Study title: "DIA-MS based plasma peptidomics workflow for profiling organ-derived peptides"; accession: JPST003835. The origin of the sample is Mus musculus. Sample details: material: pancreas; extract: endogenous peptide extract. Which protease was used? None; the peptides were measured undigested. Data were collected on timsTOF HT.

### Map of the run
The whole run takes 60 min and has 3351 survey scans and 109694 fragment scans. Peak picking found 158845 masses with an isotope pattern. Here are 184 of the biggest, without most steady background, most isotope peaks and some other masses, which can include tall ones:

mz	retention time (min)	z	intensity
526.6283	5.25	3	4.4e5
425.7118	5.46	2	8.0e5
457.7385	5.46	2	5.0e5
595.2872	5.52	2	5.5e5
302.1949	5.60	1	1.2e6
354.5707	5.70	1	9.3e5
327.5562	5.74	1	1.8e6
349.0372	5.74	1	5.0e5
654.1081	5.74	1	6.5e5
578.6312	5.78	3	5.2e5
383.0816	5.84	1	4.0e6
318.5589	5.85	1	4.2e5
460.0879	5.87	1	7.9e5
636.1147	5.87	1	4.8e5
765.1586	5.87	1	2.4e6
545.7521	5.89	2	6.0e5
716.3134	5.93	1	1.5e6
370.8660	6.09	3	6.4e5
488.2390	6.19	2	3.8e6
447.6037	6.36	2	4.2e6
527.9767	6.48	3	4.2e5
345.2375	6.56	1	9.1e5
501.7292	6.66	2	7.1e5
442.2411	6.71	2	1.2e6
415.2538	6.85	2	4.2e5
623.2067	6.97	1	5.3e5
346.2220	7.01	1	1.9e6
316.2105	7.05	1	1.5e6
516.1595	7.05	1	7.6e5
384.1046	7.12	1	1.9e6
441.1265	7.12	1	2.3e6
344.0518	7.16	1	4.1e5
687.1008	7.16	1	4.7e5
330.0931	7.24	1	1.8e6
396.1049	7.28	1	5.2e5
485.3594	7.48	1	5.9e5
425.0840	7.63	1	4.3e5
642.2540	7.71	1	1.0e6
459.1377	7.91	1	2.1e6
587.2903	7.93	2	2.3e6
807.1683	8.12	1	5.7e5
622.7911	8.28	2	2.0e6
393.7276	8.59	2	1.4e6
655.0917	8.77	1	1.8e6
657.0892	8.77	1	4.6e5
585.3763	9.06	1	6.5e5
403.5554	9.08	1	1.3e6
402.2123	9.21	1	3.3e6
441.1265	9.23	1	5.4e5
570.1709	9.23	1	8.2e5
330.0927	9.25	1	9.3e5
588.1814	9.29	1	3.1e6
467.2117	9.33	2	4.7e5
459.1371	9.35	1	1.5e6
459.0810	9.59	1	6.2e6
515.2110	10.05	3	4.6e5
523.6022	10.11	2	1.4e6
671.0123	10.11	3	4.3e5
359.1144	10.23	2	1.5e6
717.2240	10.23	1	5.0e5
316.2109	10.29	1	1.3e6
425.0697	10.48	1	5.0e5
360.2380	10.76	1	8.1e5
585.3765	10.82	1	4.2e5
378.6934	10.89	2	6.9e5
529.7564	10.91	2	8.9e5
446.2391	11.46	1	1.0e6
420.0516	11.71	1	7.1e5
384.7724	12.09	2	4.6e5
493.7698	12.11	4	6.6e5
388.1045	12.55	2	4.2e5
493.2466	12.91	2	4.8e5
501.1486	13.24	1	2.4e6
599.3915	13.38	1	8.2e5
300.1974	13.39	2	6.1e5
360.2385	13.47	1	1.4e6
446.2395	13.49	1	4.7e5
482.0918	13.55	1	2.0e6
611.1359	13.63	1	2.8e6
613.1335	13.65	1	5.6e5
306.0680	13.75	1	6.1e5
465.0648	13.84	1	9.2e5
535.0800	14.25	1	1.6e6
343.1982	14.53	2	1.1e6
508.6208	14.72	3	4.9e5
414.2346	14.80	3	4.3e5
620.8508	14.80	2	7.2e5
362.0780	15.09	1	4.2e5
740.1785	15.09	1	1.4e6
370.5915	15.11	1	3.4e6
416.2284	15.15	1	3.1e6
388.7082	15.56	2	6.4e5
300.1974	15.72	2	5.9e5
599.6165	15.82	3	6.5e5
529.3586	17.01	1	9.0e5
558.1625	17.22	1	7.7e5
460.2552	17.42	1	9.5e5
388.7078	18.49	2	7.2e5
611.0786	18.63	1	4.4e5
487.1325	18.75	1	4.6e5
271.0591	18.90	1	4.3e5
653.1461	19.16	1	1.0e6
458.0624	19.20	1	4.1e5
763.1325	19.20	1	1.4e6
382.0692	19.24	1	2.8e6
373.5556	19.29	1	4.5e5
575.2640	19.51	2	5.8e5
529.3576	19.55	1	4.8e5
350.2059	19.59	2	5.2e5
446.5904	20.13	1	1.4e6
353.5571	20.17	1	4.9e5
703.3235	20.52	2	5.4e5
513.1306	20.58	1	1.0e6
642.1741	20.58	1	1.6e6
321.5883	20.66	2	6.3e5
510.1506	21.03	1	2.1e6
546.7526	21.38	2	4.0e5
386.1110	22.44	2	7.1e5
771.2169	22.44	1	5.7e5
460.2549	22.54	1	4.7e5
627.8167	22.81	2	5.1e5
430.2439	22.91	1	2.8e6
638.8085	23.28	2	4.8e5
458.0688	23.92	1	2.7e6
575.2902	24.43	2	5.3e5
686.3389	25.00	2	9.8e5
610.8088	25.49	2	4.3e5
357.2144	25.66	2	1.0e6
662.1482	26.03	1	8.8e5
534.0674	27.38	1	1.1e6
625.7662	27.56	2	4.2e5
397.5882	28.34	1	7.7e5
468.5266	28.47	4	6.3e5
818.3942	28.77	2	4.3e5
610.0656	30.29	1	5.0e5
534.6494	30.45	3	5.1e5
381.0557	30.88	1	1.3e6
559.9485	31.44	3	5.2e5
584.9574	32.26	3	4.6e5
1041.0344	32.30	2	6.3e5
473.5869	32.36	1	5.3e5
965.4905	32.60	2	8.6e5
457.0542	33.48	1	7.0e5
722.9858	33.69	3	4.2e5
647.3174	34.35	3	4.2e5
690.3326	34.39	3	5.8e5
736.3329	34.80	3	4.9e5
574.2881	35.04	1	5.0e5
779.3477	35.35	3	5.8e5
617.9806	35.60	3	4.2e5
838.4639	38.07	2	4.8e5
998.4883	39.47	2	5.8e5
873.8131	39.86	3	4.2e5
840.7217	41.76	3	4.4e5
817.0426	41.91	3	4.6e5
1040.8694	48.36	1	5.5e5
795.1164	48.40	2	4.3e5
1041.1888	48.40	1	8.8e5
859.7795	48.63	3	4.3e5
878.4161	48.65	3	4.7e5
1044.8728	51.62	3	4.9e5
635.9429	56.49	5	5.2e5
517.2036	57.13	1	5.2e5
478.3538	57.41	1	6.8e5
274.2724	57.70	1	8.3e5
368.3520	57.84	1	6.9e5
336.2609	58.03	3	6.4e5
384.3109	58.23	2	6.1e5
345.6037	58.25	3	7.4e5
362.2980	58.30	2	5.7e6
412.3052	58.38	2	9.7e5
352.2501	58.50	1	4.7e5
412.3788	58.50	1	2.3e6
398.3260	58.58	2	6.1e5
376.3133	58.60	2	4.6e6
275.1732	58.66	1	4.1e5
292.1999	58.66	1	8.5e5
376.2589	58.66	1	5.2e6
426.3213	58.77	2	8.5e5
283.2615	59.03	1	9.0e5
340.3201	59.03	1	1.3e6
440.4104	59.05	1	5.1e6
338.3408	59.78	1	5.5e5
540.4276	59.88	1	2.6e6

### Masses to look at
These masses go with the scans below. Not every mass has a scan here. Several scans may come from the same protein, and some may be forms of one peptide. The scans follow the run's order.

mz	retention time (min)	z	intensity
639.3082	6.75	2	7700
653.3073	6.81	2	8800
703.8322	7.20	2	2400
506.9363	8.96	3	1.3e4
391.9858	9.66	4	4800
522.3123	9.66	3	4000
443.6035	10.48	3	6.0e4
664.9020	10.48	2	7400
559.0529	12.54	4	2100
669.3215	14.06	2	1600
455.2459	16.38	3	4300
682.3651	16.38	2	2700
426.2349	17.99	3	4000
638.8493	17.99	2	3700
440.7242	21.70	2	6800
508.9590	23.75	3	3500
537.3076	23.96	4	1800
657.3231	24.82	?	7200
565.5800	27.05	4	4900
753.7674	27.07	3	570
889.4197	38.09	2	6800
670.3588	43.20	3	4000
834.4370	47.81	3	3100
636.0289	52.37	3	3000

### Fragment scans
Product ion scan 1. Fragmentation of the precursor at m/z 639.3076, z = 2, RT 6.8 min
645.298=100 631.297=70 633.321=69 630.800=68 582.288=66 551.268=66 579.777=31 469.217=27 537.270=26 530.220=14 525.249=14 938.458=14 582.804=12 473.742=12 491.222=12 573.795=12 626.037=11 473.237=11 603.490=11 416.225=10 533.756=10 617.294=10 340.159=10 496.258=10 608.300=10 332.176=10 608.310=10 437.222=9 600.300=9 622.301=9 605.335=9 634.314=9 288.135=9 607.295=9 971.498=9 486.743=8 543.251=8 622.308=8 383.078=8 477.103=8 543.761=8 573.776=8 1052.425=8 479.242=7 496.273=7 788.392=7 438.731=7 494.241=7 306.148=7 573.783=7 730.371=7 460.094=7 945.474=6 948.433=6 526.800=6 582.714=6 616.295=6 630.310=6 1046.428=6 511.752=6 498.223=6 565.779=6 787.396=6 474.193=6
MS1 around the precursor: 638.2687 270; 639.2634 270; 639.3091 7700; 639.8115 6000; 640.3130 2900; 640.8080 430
Top hit: NPQRHPGWQGT
Conf.: confident
Not ruled out: -
From: Bile salt-activated lipase (Cel, Q64285)
Ion assignments:
y6: 645.298
p-17(2+) isotope: 631.297
b5: 633.321
p-17(2+): 630.800
y10(2+): 582.288
b9(2+): 551.268
b10(2+): 579.777
int PGWQ: 469.217
y9-17(2+): 525.249
y8: 938.458
y4: 491.222
y9(2+): 533.756
b3: 340.159
b4: 496.258
y10-17(2+): 573.776
b4-17: 479.242
b6: 730.371
b5-17: 616.295
p-18(2+): 630.310
b7: 787.396
y4-17: 474.193

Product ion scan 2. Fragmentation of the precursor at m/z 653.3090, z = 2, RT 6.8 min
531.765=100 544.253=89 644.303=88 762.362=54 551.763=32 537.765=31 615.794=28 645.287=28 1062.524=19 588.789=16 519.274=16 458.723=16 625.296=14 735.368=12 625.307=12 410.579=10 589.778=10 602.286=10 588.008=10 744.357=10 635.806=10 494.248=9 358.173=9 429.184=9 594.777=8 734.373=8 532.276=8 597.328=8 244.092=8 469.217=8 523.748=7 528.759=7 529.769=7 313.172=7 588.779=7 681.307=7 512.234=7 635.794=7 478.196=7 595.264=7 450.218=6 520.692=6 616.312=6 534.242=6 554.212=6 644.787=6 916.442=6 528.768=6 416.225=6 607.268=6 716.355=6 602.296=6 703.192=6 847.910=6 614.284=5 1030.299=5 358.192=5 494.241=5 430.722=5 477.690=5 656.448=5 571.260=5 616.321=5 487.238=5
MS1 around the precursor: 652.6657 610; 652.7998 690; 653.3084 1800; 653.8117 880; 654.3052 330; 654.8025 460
Top hit: ENPQRHPGWQG
Conf.: confident
Not ruled out: -
From: Bile salt-activated lipase (Cel, Q64285)
Ion assignments:
y9(2+): 531.765
y5: 544.253
p-18(2+): 644.303
b6: 762.362
b9(2+): 551.763
b10(2+): 615.794
y9: 1062.524
y10(2+): 588.789
b8(2+): 458.723
b5: 625.307
b6-18: 744.357
a6: 734.373
b2: 244.092
int PGWQ: 469.217
y6: 681.307
b8-17(2+): 450.218
p-17(2+): 644.787
b8: 916.442
b10-17(2+): 607.268

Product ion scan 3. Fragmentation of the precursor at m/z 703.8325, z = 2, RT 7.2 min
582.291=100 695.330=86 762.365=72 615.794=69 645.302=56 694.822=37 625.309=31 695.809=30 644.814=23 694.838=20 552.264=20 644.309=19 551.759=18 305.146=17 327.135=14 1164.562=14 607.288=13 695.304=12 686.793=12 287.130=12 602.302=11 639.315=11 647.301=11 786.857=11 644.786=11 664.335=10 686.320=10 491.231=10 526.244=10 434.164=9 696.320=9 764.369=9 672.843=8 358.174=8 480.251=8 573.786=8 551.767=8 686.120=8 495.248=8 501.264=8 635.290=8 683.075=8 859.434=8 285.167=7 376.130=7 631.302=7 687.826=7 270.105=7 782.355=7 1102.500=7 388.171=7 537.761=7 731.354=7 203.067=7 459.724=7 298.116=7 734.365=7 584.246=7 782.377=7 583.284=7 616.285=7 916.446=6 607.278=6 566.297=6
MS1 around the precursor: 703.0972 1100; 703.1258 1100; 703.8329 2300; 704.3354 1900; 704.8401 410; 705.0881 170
Relative to scan 2, this peptide measures about 101.05 Da heavier. Recurring here: that scan's b5, b6, b8, b9(2+) and b10(2+). Shifted by that mass, divided by the ion's charge: scan 2's y5 to 645.302 (y6 here), y6 to 782.355 (y7 here), y9(2+) to 582.291 (y10(2+) here), y10(2+) to 639.315 (y11(2+) here).
Top hit: ENPQRHPGWQGT
Conf.: confident
Not ruled out: -
From: Bile salt-activated lipase (Cel, Q64285)
Ion assignments:
y10(2+): 582.291
p-17(2+): 695.330
b6: 762.365
b10(2+): 615.794
y6: 645.302
p-18(2+): 694.822
b5: 625.309
b11(2+) isotope: 644.814
b9(2+) isotope: 552.264
b11(2+): 644.309
b9(2+): 551.759
y3: 305.146
b5-18: 607.288
y3-18: 287.130
y11(2+): 639.315
y4: 491.231
int PGWQG: 526.244
y10-17(2+): 573.786
b11-18(2+): 635.290
int QR: 285.167
y7: 782.355
b9: 1102.500
b8: 916.446
b10-17(2+): 607.278

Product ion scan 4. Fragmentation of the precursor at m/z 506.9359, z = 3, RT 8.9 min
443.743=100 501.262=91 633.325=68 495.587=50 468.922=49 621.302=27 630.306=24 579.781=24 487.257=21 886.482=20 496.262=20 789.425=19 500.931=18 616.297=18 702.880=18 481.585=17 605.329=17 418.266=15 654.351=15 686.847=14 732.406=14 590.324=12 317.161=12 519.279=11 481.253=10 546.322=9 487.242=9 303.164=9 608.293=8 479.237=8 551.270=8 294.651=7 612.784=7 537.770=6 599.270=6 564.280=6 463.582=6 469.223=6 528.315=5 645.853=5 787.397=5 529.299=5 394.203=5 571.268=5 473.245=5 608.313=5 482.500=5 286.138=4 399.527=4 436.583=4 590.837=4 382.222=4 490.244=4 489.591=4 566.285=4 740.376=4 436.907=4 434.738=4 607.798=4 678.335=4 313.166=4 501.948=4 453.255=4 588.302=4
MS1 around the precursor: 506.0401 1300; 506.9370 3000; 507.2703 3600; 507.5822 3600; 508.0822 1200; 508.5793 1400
Against scan 1, the neutral mass is about 241.19 Da heavier. The peaks in common include that scan's b4, b5, b7, b9(2+) and b10(2+). Shifted by that mass, divided by the ion's charge: scan 1's y4 to 732.406 (y6 here), y6 to 886.482 (y8 here), y9(2+) to 654.351 (y11(2+) here), y10(2+) to 702.880 (y12(2+) here).
Top hit: NPQRHPGWQGTLK
Conf.: confident
Not ruled out: -
From: Bile salt-activated lipase (Cel, Q64285)
Ion assignments:
y8(2+): 443.743
p-17(3+): 501.262
b5: 633.325
y12(3+): 468.922
b11-18(2+): 621.302
b11(2+): 630.306
b10(2+): 579.781
y8: 886.482
b4: 496.262
y7: 789.425
p-18(3+): 500.931
b5-17: 616.297
y12(2+): 702.880
a5: 605.329
y4: 418.266
y11(2+): 654.351
b12(2+): 686.847
y6: 732.406
y10(2+): 590.324
b5(2+): 317.161
int PQRH: 519.279
y5: 546.322
b8(2+): 487.242
b4-17: 479.237
b9(2+): 551.270
int PGWQ: 469.223
y5-18: 528.315
b7: 787.397
y5-17: 529.299
b7(2+): 394.203
b10-17(2+): 571.268
int PQR: 382.222
y8-18(2+): 434.738
b12-17(2+): 678.335

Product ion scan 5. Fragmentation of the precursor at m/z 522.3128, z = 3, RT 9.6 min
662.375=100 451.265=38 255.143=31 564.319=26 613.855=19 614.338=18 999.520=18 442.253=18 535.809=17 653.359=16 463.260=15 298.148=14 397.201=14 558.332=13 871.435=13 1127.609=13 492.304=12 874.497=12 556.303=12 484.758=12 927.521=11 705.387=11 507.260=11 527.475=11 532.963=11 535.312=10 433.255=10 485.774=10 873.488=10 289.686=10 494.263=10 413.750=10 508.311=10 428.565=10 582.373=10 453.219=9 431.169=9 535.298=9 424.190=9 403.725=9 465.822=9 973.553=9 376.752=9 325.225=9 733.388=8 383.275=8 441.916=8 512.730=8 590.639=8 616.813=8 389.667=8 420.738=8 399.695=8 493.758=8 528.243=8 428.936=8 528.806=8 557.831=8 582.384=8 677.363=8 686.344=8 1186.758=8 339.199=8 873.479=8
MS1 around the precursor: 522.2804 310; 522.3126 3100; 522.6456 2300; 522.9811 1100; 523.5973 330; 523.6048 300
Top hit: KLPVKKQEYPVVH
Conf.: confident
Not ruled out: -
From: Bile salt-activated lipase (Cel, Q64285)
Ion assignments:
y11(2+): 662.375
y4: 451.265
y2: 255.143
y9(2+): 564.319
y10(2+): 613.855
y5: 614.338
y8: 999.520
y11-18(2+): 653.359
y7: 871.435
y9: 1127.609
y4-18: 433.255
int PVK: 325.225
y11(3+): 441.916
b9(2+): 557.831

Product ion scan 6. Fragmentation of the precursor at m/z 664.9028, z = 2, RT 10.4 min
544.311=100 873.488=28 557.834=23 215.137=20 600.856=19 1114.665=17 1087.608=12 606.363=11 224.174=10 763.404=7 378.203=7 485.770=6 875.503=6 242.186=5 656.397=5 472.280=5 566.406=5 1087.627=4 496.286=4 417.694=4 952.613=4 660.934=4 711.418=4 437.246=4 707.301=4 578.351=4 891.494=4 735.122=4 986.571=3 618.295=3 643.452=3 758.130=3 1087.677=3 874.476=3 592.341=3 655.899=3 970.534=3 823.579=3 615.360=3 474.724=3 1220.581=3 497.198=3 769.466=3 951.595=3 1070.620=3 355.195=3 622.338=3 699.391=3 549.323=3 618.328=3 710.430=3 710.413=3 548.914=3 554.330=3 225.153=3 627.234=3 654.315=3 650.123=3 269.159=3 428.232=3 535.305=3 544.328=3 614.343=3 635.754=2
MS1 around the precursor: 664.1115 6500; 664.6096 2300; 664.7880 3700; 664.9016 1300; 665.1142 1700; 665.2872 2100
Against scan 5, the neutral mass is about 236.13 Da lighter. Shared peaks include scan 5's b9(2+). Shifted by that mass, divided by the ion's charge: that scan's y4 to 215.137 (y2 here), y5 to 378.203 (y3 here), y8 to 763.404 (y6 here), y9 to 891.494 (y7 here), y11(2+) to 544.311 (y9(2+) here).
Top hit: KLPVKKQEYPV
Conf.: confident
Not ruled out: -
From: Bile salt-activated lipase (Cel, Q64285)
Ion assignments:
y9(2+): 544.311
y7-18: 873.488
b9(2+): 557.834
y2: 215.137
y10(2+): 600.856
b9: 1114.665
y9: 1087.608
b10(2+): 606.363
b2-18: 224.174
y6: 763.404
y3: 378.203
b2: 242.186
p-17(2+): 656.397
b5: 566.406
y7-18(2+): 437.246
y7: 891.494
y7-17: 874.476
y10-17(2+): 592.341
p-18(2+): 655.899
b8: 951.595
b9-17(2+): 549.323
y9-18(2+): 535.305

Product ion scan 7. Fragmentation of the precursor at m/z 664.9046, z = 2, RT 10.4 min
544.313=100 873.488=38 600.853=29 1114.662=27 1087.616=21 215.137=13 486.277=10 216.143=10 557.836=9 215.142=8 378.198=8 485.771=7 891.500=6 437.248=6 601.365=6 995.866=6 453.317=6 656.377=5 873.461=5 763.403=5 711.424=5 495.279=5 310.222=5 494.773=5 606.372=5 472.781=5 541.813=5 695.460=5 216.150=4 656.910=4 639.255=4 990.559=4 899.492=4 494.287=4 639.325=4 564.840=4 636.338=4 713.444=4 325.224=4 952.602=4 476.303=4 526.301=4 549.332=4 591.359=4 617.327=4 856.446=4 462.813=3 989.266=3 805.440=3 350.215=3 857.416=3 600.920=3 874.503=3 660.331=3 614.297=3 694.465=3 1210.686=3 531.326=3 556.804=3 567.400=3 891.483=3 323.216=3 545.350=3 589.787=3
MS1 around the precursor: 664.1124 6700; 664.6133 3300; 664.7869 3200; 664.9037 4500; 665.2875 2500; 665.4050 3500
Same precursor as scan 6 and at about the same time. Recurring here: scan 6's b10(2+), y2, y3, y6, y7, y9, y9(2+) and y10(2+).
Top hit: KLPVKKQEYPV
Conf.: confident
Not ruled out: -
From: Bile salt-activated lipase (Cel, Q64285)
Ion assignments:
y9(2+): 544.313
y7-18: 873.488
y10(2+): 600.853
b9: 1114.662
y9: 1087.616
y2: 215.137
b9(2+): 557.836
y3: 378.198
y7: 891.500
y7-18(2+): 437.248
int PVKK: 453.317
p-17(2+): 656.377
y6: 763.403
b10(2+): 606.372
y8: 990.559
int PVK: 325.224
b8(2+): 476.303

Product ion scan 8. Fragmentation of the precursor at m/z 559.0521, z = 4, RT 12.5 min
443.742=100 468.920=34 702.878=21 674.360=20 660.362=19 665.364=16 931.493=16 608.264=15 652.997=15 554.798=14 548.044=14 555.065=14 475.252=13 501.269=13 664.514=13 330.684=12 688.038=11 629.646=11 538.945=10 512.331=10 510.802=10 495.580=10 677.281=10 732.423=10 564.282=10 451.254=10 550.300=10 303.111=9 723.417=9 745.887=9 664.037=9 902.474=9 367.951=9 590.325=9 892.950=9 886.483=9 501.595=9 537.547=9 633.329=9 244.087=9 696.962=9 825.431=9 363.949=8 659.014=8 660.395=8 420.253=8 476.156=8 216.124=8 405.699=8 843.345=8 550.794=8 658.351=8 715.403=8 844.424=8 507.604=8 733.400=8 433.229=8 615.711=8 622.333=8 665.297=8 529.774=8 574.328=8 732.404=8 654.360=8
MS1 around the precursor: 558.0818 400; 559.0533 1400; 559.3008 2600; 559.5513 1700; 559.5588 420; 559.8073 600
Against scan 4, this peptide measures about 714.39 Da heavier. Shared peaks include that scan's y6, y8, y8(2+), y10(2+), y11(2+), y12(2+) and y12(3+). Moved by the same mass, divided by the ion's charge: that scan's b5(2+) to 674.360 (b12(2+) here), b8(2+) to 844.424 (b15(2+) here).
Top hit: ATAKTLENPQRHPGWQGTLK
Conf.: fairly confident
Not ruled out: -
From: Bile salt-activated lipase (Cel, Q64285)
Ion assignments:
y8(2+): 443.742
y12(3+): 468.920
y12(2+): 702.878
b12(2+): 674.360
b12-18(2+): 665.364
y16(2+): 931.493
p-17(4+): 554.798
b14(3+): 501.269
y17(3+): 664.037
y10(2+): 590.325
y8: 886.483
b7: 715.403
b15(2+): 844.424
y6: 732.404
y11(2+): 654.360

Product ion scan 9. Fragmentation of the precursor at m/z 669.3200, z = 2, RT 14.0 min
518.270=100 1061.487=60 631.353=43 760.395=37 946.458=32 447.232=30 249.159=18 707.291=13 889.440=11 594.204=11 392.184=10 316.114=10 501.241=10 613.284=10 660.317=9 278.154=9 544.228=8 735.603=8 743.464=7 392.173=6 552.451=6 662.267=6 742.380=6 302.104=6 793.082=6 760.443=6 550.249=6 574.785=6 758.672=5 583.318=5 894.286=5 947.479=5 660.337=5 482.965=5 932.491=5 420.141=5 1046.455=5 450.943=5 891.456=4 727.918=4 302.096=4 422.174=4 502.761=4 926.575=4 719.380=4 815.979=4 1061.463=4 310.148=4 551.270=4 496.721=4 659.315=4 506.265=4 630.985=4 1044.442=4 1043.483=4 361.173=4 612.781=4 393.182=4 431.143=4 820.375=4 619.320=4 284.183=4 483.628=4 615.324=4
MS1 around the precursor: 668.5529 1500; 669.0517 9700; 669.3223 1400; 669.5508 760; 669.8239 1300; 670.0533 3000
Top hit: LYDGEEIATRGN
Conf.: confident
Not ruled out: -
From: Bile salt-activated lipase (Cel, Q64285)
Ion assignments:
y5: 518.270
y10: 1061.487
y6: 631.353
y7: 760.395
y9: 946.458
y4: 447.232
a2: 249.159
b6: 707.291
y8: 889.440
b3: 392.184
int GEE: 316.114
y5-17: 501.241
p-18(2+): 660.317
y7-18: 742.380
b10(2+): 574.785
y10-18: 1043.483
y11(2+): 612.781
int DGEE: 431.143
b7: 820.375

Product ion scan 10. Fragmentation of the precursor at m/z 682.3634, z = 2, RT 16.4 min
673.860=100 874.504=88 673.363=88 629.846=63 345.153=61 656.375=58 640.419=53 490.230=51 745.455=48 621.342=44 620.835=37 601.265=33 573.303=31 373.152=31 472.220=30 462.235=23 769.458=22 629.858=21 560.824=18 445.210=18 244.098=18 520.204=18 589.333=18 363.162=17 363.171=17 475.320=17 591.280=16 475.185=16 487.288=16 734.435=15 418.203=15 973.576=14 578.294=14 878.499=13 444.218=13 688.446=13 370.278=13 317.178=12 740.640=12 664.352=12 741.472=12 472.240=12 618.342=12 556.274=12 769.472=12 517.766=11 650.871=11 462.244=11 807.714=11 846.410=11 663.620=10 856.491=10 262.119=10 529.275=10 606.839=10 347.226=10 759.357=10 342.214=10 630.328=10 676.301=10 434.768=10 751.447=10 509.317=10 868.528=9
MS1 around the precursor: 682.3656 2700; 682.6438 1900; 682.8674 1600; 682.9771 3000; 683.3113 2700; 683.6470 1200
Top hit: EGGFVEGVNKKLS
Conf.: confident
Not ruled out: -
From: Bile salt-activated lipase (Cel, Q64285)
Ion assignments:
p-17(2+): 673.860
y8: 874.504
p-18(2+): 673.363
b12(2+): 629.846
b5: 490.230
y7: 745.455
b12-17(2+): 621.342
b12-18(2+): 620.835
b6-18: 601.265
b11(2+): 573.303
b4-18: 373.152
b5-18: 472.220
a5: 462.235
y10(2+): 560.824
y11(2+): 589.333
y4: 475.320
y9(2+): 487.288
y9: 973.576
y6: 688.446
y8-18: 856.491
int GGF: 262.119
y3: 347.226
int VNK: 342.214
b7: 676.301

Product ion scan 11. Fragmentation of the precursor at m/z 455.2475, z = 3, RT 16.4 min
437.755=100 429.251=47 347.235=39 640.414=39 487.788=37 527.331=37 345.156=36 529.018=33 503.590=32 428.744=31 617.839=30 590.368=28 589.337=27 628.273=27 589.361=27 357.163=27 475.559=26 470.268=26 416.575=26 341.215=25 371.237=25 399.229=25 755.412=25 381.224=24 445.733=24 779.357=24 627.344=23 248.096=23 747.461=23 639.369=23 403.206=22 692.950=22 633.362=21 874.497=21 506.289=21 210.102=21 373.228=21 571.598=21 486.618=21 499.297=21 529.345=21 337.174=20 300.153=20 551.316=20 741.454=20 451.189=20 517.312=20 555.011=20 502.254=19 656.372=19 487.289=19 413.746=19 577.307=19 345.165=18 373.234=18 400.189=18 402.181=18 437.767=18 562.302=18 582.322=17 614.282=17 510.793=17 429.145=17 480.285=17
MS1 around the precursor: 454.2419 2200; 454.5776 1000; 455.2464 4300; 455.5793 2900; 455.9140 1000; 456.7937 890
The same neutral mass as scan 10, in a different charge state and at about the same time. The peaks in common include scan 10's y3, y8, y9(2+) and y11(2+).
Top hit: EGGFVEGVNKKLS
Conf.: confident
Not ruled out: -
From: Bile salt-activated lipase (Cel, Q64285)
Ion assignments:
y8(2+): 437.755
y3: 347.235
y8-18(2+): 428.744
y12(2+): 617.839
y11(2+): 589.337
y5: 589.361
y8: 874.497
y9(2+): 487.289
y7(2+): 373.234

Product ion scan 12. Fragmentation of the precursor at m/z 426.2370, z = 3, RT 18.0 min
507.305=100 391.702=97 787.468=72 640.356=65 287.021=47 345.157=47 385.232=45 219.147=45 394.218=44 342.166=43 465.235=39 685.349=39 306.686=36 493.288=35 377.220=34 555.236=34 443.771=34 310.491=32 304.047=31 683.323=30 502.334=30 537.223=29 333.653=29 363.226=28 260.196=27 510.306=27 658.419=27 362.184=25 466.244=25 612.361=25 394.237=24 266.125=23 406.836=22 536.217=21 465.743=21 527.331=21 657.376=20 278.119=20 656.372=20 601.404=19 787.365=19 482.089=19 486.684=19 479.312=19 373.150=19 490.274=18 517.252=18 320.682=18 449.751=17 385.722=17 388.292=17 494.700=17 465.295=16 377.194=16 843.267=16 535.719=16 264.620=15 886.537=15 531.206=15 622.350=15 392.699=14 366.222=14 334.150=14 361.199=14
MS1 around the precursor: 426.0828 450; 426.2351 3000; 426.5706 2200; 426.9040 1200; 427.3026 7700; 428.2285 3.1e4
Relative to scan 10, this peptide measures about 87.02 Da lighter. Shifted by that mass: scan 10's y3 to 260.196 (y2 here), y4 to 388.292 (y3 here), y7 to 658.419 (y6 here), y8 to 787.468 (y7 here), y9 to 886.537 (y8 here).
Top hit: EGGFVEGVNKKL
Conf.: confident
Not ruled out: -
From: Bile salt-activated lipase (Cel, Q64285)
Ion assignments:
y7: 787.468
y7-18(2+): 385.232
y8(2+): 443.771
y4: 502.334
y2: 260.196
y6: 658.419
y7(2+): 394.237
y5: 601.404
b4-18: 373.150
y7-17(2+): 385.722
y3: 388.292
y8: 886.537

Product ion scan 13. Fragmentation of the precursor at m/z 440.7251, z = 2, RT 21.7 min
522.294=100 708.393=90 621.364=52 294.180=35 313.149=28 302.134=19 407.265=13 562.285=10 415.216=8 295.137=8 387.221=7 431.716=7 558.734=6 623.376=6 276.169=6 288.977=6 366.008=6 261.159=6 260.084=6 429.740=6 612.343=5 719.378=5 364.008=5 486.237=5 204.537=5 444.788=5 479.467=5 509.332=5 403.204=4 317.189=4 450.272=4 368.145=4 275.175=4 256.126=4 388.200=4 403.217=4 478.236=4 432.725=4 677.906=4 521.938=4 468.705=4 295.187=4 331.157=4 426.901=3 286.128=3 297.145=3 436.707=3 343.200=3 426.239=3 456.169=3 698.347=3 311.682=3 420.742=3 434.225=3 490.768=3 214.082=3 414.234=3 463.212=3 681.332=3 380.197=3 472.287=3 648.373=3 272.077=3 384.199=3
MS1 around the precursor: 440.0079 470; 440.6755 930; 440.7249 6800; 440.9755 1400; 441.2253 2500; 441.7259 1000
Top hit: GDSVDIFK
Conf.: confident
Not ruled out: -
From: Bile salt-activated lipase (Cel, Q64285)
Ion assignments:
y4: 522.294
y6: 708.393
y5: 621.364
y2: 294.180
int DSV: 302.134
y3: 407.265
int SVDI: 415.216
p-18(2+): 431.716
y2-18: 276.169
int IF: 261.159
b3: 260.084
y7-18(2+): 403.204
b5-18: 456.169

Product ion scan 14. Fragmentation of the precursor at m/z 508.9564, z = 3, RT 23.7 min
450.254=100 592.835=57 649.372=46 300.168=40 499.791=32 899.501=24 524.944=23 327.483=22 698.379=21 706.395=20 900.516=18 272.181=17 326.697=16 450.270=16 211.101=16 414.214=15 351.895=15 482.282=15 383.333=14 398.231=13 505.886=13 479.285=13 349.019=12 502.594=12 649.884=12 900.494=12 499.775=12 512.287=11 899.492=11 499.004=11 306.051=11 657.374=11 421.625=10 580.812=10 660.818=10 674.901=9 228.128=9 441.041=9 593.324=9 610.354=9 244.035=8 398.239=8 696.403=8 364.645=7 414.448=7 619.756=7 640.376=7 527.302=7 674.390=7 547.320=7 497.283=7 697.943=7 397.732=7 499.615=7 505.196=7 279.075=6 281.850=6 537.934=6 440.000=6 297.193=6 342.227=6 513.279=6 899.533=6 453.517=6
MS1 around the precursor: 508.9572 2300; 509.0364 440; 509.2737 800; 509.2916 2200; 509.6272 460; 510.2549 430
Top hit: LNIWVPQGRKQVS
Conf.: fairly confident
Not ruled out: -
From: Bile salt-activated lipase (Cel, Q64285)
Ion assignments:
y8(2+): 450.254
y10(2+): 592.835
y11(2+): 649.372
y9(2+): 499.791
y8: 899.501
y12(2+): 706.395
int NIW: 414.214
y6-17: 657.374
y11-18(2+): 640.376
b4: 527.302
y6: 674.390
int GRK: 342.227
int NIWV: 513.279

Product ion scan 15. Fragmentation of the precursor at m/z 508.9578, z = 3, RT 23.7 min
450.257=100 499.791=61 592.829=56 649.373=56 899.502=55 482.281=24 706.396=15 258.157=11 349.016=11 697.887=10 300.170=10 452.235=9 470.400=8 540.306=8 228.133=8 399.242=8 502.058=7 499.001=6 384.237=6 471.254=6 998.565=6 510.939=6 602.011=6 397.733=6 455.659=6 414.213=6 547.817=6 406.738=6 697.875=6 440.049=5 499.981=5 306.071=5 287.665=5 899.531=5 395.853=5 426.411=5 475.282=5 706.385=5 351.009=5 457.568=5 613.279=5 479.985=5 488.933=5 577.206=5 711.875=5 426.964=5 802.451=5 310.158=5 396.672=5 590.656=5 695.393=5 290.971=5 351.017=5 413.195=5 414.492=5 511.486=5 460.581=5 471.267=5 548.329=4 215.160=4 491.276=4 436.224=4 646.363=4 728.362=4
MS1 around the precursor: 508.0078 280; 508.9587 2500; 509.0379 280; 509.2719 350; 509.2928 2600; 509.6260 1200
The same precursor as scan 14 and at about the same time. The peaks in common include that scan's y8, y8(2+), y9(2+), y10(2+), y11(2+) and y12(2+).
Top hit: LNIWVPQGRKQVS
Conf.: confident
Not ruled out: -
From: Bile salt-activated lipase (Cel, Q64285)
Ion assignments:
y8(2+): 450.257
y9(2+): 499.791
y10(2+): 592.829
y11(2+): 649.373
y8: 899.502
y12(2+): 706.396
int IW: 300.170
b2: 228.133
y9: 998.565
int NIW: 414.213
y12-17(2+): 697.875
y7: 802.451
int PQGRKQ: 695.393
y12(3+): 471.267
y9-17(2+): 491.276

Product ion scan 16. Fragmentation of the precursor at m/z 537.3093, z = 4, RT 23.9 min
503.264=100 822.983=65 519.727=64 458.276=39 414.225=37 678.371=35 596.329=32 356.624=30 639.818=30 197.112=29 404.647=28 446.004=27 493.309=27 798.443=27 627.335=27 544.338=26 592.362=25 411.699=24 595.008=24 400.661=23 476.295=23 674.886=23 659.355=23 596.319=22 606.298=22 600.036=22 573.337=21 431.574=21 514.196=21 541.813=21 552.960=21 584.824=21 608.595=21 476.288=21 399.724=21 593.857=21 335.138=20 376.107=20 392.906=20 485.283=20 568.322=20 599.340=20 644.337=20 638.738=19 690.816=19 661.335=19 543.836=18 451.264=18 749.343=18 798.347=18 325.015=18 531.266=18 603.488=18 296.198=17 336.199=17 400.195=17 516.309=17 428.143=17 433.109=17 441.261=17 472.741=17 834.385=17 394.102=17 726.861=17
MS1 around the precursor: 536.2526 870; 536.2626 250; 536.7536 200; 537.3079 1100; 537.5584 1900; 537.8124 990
Top hit: AYKLPVKKQEYPVVHYLA
Conf.: tentative
Not ruled out: -
From: Bile salt-activated lipase (Cel, Q64285), if the peptide is right
Ion assignments:
y4: 503.264
b4-18: 458.276
y7: 798.443
b11(2+): 674.886
b5: 573.337
b4: 476.288
y7(2+): 399.724

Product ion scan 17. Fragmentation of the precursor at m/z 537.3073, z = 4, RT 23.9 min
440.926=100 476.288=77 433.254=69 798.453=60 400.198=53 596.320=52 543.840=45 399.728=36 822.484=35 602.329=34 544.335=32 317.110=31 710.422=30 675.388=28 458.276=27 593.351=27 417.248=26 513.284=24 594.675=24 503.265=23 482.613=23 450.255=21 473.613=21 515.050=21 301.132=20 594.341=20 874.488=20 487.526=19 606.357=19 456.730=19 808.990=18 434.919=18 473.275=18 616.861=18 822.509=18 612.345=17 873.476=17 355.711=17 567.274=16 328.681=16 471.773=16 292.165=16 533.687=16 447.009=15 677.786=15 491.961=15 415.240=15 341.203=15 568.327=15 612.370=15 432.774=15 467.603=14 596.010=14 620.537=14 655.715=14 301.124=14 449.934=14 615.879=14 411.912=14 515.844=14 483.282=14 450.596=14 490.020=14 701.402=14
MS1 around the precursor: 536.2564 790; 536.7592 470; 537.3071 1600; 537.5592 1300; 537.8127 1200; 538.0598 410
Top hit: AYKLPVKKQEYPVVHYLA
Conf.: fairly confident
Not ruled out: -
From: Bile salt-activated lipase (Cel, Q64285)
Ion assignments:
b4: 476.288
int PVVH: 433.254
y7: 798.453
int VHY: 400.198
int PVVHY: 596.320
y7(2+): 399.728
b14(2+): 822.484
y5: 602.329
int PVKKQE: 710.422
b4-18: 458.276
b10(2+): 593.351
int VHYL: 513.284
b15(3+) isotope: 594.675
y4: 503.265
b12(3+): 482.613
b11(3+): 450.255
b15(3+): 594.341
y6: 701.402

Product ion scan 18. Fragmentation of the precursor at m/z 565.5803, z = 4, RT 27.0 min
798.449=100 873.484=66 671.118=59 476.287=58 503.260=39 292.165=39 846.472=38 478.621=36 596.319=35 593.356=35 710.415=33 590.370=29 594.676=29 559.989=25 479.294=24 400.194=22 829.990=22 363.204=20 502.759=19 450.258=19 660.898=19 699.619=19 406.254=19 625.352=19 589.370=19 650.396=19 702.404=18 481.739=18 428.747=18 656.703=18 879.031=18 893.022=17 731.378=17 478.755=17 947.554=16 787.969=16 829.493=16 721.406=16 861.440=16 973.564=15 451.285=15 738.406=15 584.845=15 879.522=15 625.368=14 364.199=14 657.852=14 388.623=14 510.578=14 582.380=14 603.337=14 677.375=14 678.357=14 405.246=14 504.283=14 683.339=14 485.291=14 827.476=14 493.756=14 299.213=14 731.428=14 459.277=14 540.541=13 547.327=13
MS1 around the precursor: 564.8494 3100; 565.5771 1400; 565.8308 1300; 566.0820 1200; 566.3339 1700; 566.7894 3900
Relative to scan 17, this peptide measures about 113.09 Da heavier. Recurring here: scan 17's y4 and y7. Moved by the same mass, divided by the ion's charge: that scan's b4 to 589.370 (b5 here), b14(2+) to 879.031 (b15(2+) here).
Top hit: LAYKLPVKKQEYPVVHYLA
Conf.: fairly confident
Not ruled out: -
From: Bile salt-activated lipase (Cel, Q64285)
Ion assignments:
y7: 798.449
b4: 476.287
y4: 503.260
b14(2+) isotope: 829.990
b5: 589.370
b15(2+): 879.031
b16(2+): 947.554
b14(2+): 829.493
b12(2+): 731.428

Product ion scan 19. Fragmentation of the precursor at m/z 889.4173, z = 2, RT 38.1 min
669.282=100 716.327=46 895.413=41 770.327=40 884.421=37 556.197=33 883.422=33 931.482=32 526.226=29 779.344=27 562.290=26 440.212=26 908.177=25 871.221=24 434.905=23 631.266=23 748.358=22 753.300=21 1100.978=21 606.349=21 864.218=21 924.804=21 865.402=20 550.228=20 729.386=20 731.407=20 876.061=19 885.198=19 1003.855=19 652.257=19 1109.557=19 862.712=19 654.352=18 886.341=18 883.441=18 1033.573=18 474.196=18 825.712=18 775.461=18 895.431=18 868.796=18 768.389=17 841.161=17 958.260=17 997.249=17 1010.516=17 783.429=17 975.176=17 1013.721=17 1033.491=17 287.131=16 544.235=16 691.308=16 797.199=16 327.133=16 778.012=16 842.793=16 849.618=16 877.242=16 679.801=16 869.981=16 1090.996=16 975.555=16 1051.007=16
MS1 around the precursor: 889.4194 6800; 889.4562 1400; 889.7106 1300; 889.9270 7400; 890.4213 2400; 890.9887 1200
Top hit: GGDPDNITIFGESAGAASV
Conf.: fairly confident
Not ruled out: -
From: Bile salt-activated lipase (Cel, Q64285)
Ion assignments:
b7: 669.282
y10: 895.413
b8: 770.327
b6: 556.197
b9: 883.422
y7: 562.290
y9: 748.358
b8-17: 753.300
b9-18: 865.402
b7-17: 652.257
y12: 1109.557
int PDNITI: 654.352
b4: 327.133

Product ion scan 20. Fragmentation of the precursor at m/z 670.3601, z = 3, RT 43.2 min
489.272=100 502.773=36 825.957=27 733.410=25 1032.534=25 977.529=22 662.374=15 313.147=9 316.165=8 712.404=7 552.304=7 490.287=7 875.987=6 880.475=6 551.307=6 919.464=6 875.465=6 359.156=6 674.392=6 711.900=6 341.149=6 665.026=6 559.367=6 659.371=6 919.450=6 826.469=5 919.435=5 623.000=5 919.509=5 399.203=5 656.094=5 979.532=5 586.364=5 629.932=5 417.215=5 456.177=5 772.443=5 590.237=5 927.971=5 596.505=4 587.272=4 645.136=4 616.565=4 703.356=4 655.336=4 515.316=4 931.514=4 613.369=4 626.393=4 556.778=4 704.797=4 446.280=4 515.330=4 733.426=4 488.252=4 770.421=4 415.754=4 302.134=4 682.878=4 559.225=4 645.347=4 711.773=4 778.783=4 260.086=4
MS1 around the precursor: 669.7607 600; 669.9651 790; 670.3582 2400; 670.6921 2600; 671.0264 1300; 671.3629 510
Top hit: GDSVDIFKGIPFATAKTLE
Conf.: confident
Not ruled out: -
From: Bile salt-activated lipase (Cel, Q64285)
Ion assignments:
y9(2+): 489.272
y15(2+): 825.957
y7: 733.410
b10: 1032.534
y9: 977.529
y6: 662.374
int PFA: 316.165
y13(2+) isotope: 712.404
y4: 490.287
y8: 880.475
b4: 359.156
y13(2+): 711.900
b4-18: 341.149
b9: 919.450
int PFAT: 417.215
b5-18: 456.177
b6: 587.272
b18(2+): 931.514
b11-17(2+): 556.778
int PFATA: 488.252
int DSV: 302.134
y6-17: 645.347
b3: 260.086

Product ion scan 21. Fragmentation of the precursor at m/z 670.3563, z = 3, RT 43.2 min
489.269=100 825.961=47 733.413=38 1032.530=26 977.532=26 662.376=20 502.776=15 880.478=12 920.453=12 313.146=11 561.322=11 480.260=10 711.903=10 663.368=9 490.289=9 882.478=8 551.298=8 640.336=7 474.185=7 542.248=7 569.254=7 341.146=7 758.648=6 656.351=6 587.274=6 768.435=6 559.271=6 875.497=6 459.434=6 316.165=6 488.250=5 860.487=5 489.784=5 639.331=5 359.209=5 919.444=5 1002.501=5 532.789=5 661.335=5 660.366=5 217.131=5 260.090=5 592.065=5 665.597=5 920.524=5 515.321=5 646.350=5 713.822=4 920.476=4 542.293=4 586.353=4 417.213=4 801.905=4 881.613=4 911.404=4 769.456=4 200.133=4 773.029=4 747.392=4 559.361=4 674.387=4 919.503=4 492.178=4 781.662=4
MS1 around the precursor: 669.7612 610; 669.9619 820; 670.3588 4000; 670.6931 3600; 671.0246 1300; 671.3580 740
The same precursor as scan 20 and at about the same time. Shared peaks include that scan's y4, y6, y7, y8, y9, y9(2+), y13(2+) and y15(2+).
Top hit: GDSVDIFKGIPFATAKTLE
Conf.: confident
Not ruled out: -
From: Bile salt-activated lipase (Cel, Q64285)
Ion assignments:
y9(2+): 489.269
y15(2+): 825.961
y7: 733.413
b10: 1032.530
y9: 977.532
y6: 662.376
y8: 880.478
y5: 561.322
y9-18(2+): 480.260
y13(2+): 711.903
y4: 490.289
b5: 474.185
b6-18: 569.254
b4-18: 341.146
b6: 587.274
y14(2+): 768.435
a6: 559.271
y16(2+): 875.497
int PFA: 316.165
int PFATA: 488.250
b9: 919.444
b3: 260.090
int PFAT: 417.213

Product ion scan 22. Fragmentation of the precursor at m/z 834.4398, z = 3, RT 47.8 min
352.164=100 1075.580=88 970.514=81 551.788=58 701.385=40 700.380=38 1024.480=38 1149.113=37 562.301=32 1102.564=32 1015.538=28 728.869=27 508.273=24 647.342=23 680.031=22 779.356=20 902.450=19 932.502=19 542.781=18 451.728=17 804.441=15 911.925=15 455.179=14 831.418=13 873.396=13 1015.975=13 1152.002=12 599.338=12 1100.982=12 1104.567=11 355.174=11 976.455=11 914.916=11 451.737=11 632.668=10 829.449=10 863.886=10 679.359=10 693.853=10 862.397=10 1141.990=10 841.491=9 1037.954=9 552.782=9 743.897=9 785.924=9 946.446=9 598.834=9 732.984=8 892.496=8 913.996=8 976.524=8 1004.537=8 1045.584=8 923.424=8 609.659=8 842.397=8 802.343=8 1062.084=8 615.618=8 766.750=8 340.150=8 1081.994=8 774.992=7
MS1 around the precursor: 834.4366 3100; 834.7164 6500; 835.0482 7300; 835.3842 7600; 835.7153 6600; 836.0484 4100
Top hit: RAISQSGMALSPWAIQKNPLFW
Conf.: confident
Not ruled out: -
From: Bile salt-activated lipase (Cel, Q64285)
Ion assignments:
y2: 352.164
b20(2+): 1075.580
b18(2+): 970.514
b11(2+): 551.788
b7: 700.380
b21(2+): 1149.113
y4: 562.301
b11: 1102.564
b10: 1015.538
b14(2+): 728.869
b10(2+): 508.273
b9: 902.450
y7: 932.502
b11-18(2+): 542.781
b9(2+): 451.728
y6: 804.441
b8: 831.418
int PWA: 355.174
y12(2+): 743.897
y8: 1045.584

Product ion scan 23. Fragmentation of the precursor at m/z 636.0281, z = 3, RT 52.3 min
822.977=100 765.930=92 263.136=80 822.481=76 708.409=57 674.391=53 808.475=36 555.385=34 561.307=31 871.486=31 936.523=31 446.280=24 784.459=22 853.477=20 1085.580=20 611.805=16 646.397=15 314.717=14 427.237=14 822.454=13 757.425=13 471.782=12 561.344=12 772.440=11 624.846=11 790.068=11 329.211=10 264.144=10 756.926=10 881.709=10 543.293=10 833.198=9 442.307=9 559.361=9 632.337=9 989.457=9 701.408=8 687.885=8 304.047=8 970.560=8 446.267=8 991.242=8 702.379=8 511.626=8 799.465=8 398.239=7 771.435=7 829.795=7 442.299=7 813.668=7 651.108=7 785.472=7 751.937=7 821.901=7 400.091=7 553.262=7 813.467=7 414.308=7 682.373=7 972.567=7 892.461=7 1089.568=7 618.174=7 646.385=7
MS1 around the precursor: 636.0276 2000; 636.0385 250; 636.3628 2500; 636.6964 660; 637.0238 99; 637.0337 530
Top hit: KLSLLGGDSVDIFKGIPF
Conf.: confident
Not ruled out: -
From: Bile salt-activated lipase (Cel, Q64285)
Ion assignments:
b16(2+) isotope: 822.977
b15(2+): 765.930
y2: 263.136
b16(2+): 822.481
y6: 708.409
b5: 555.385
b9: 871.486
y8: 936.523
int IFKG: 446.280
b8: 784.459
b9-18: 853.477
b11: 1085.580
b9-18(2+): 427.237
b15-17(2+): 757.425
y5: 561.344
b15-18(2+): 756.926
b11(2+): 543.293
b10: 970.560
b4: 442.299
b16-18(2+): 813.467
a4: 414.308

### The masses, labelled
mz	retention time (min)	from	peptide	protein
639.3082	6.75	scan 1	NPQRHPGWQGT	Cel
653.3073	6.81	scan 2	ENPQRHPGWQG	Cel
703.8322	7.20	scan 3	ENPQRHPGWQGT	Cel
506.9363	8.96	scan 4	NPQRHPGWQGTLK	Cel
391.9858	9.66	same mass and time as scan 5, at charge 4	KLPVKKQEYPVVH	Cel
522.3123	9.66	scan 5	KLPVKKQEYPVVH	Cel
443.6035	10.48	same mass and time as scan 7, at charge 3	KLPVKKQEYPV	Cel
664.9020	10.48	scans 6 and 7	KLPVKKQEYPV	Cel
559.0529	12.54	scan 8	ATAKTLENPQRHPGWQGTLK	Cel
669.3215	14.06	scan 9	LYDGEEIATRGN	Cel
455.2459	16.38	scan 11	EGGFVEGVNKKLS	Cel
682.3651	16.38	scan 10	EGGFVEGVNKKLS	Cel
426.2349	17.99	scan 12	EGGFVEGVNKKL	Cel
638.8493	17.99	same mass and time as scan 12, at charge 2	EGGFVEGVNKKL	Cel
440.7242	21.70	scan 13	GDSVDIFK	Cel
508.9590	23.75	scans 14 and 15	LNIWVPQGRKQVS	Cel
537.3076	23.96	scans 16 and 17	AYKLPVKKQEYPVVHYLA	Cel
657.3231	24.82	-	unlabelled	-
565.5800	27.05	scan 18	LAYKLPVKKQEYPVVHYLA	Cel
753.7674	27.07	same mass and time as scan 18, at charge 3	LAYKLPVKKQEYPVVHYLA	Cel
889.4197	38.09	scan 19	GGDPDNITIFGESAGAASV	Cel
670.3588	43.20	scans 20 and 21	GDSVDIFKGIPFATAKTLE	Cel
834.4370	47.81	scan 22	RAISQSGMALSPWAIQKNPLFW	Cel
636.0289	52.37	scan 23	KLSLLGGDSVDIFKGIPF	Cel

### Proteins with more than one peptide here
- Scans 1, 2, 3, 4, 5, 6, 7, 8, 9, 10, 11, 12, 13, 14, 15, 17, 18, 19, 20, 21, 22 and 23: 18 peptides of Bile salt-activated lipase (Cel, Q64285). These scans cover residues 29-76, 103-115, 144-155, 202-220, 235-256 and 288-306 of its 599 residues. Scan 16 may belong here too.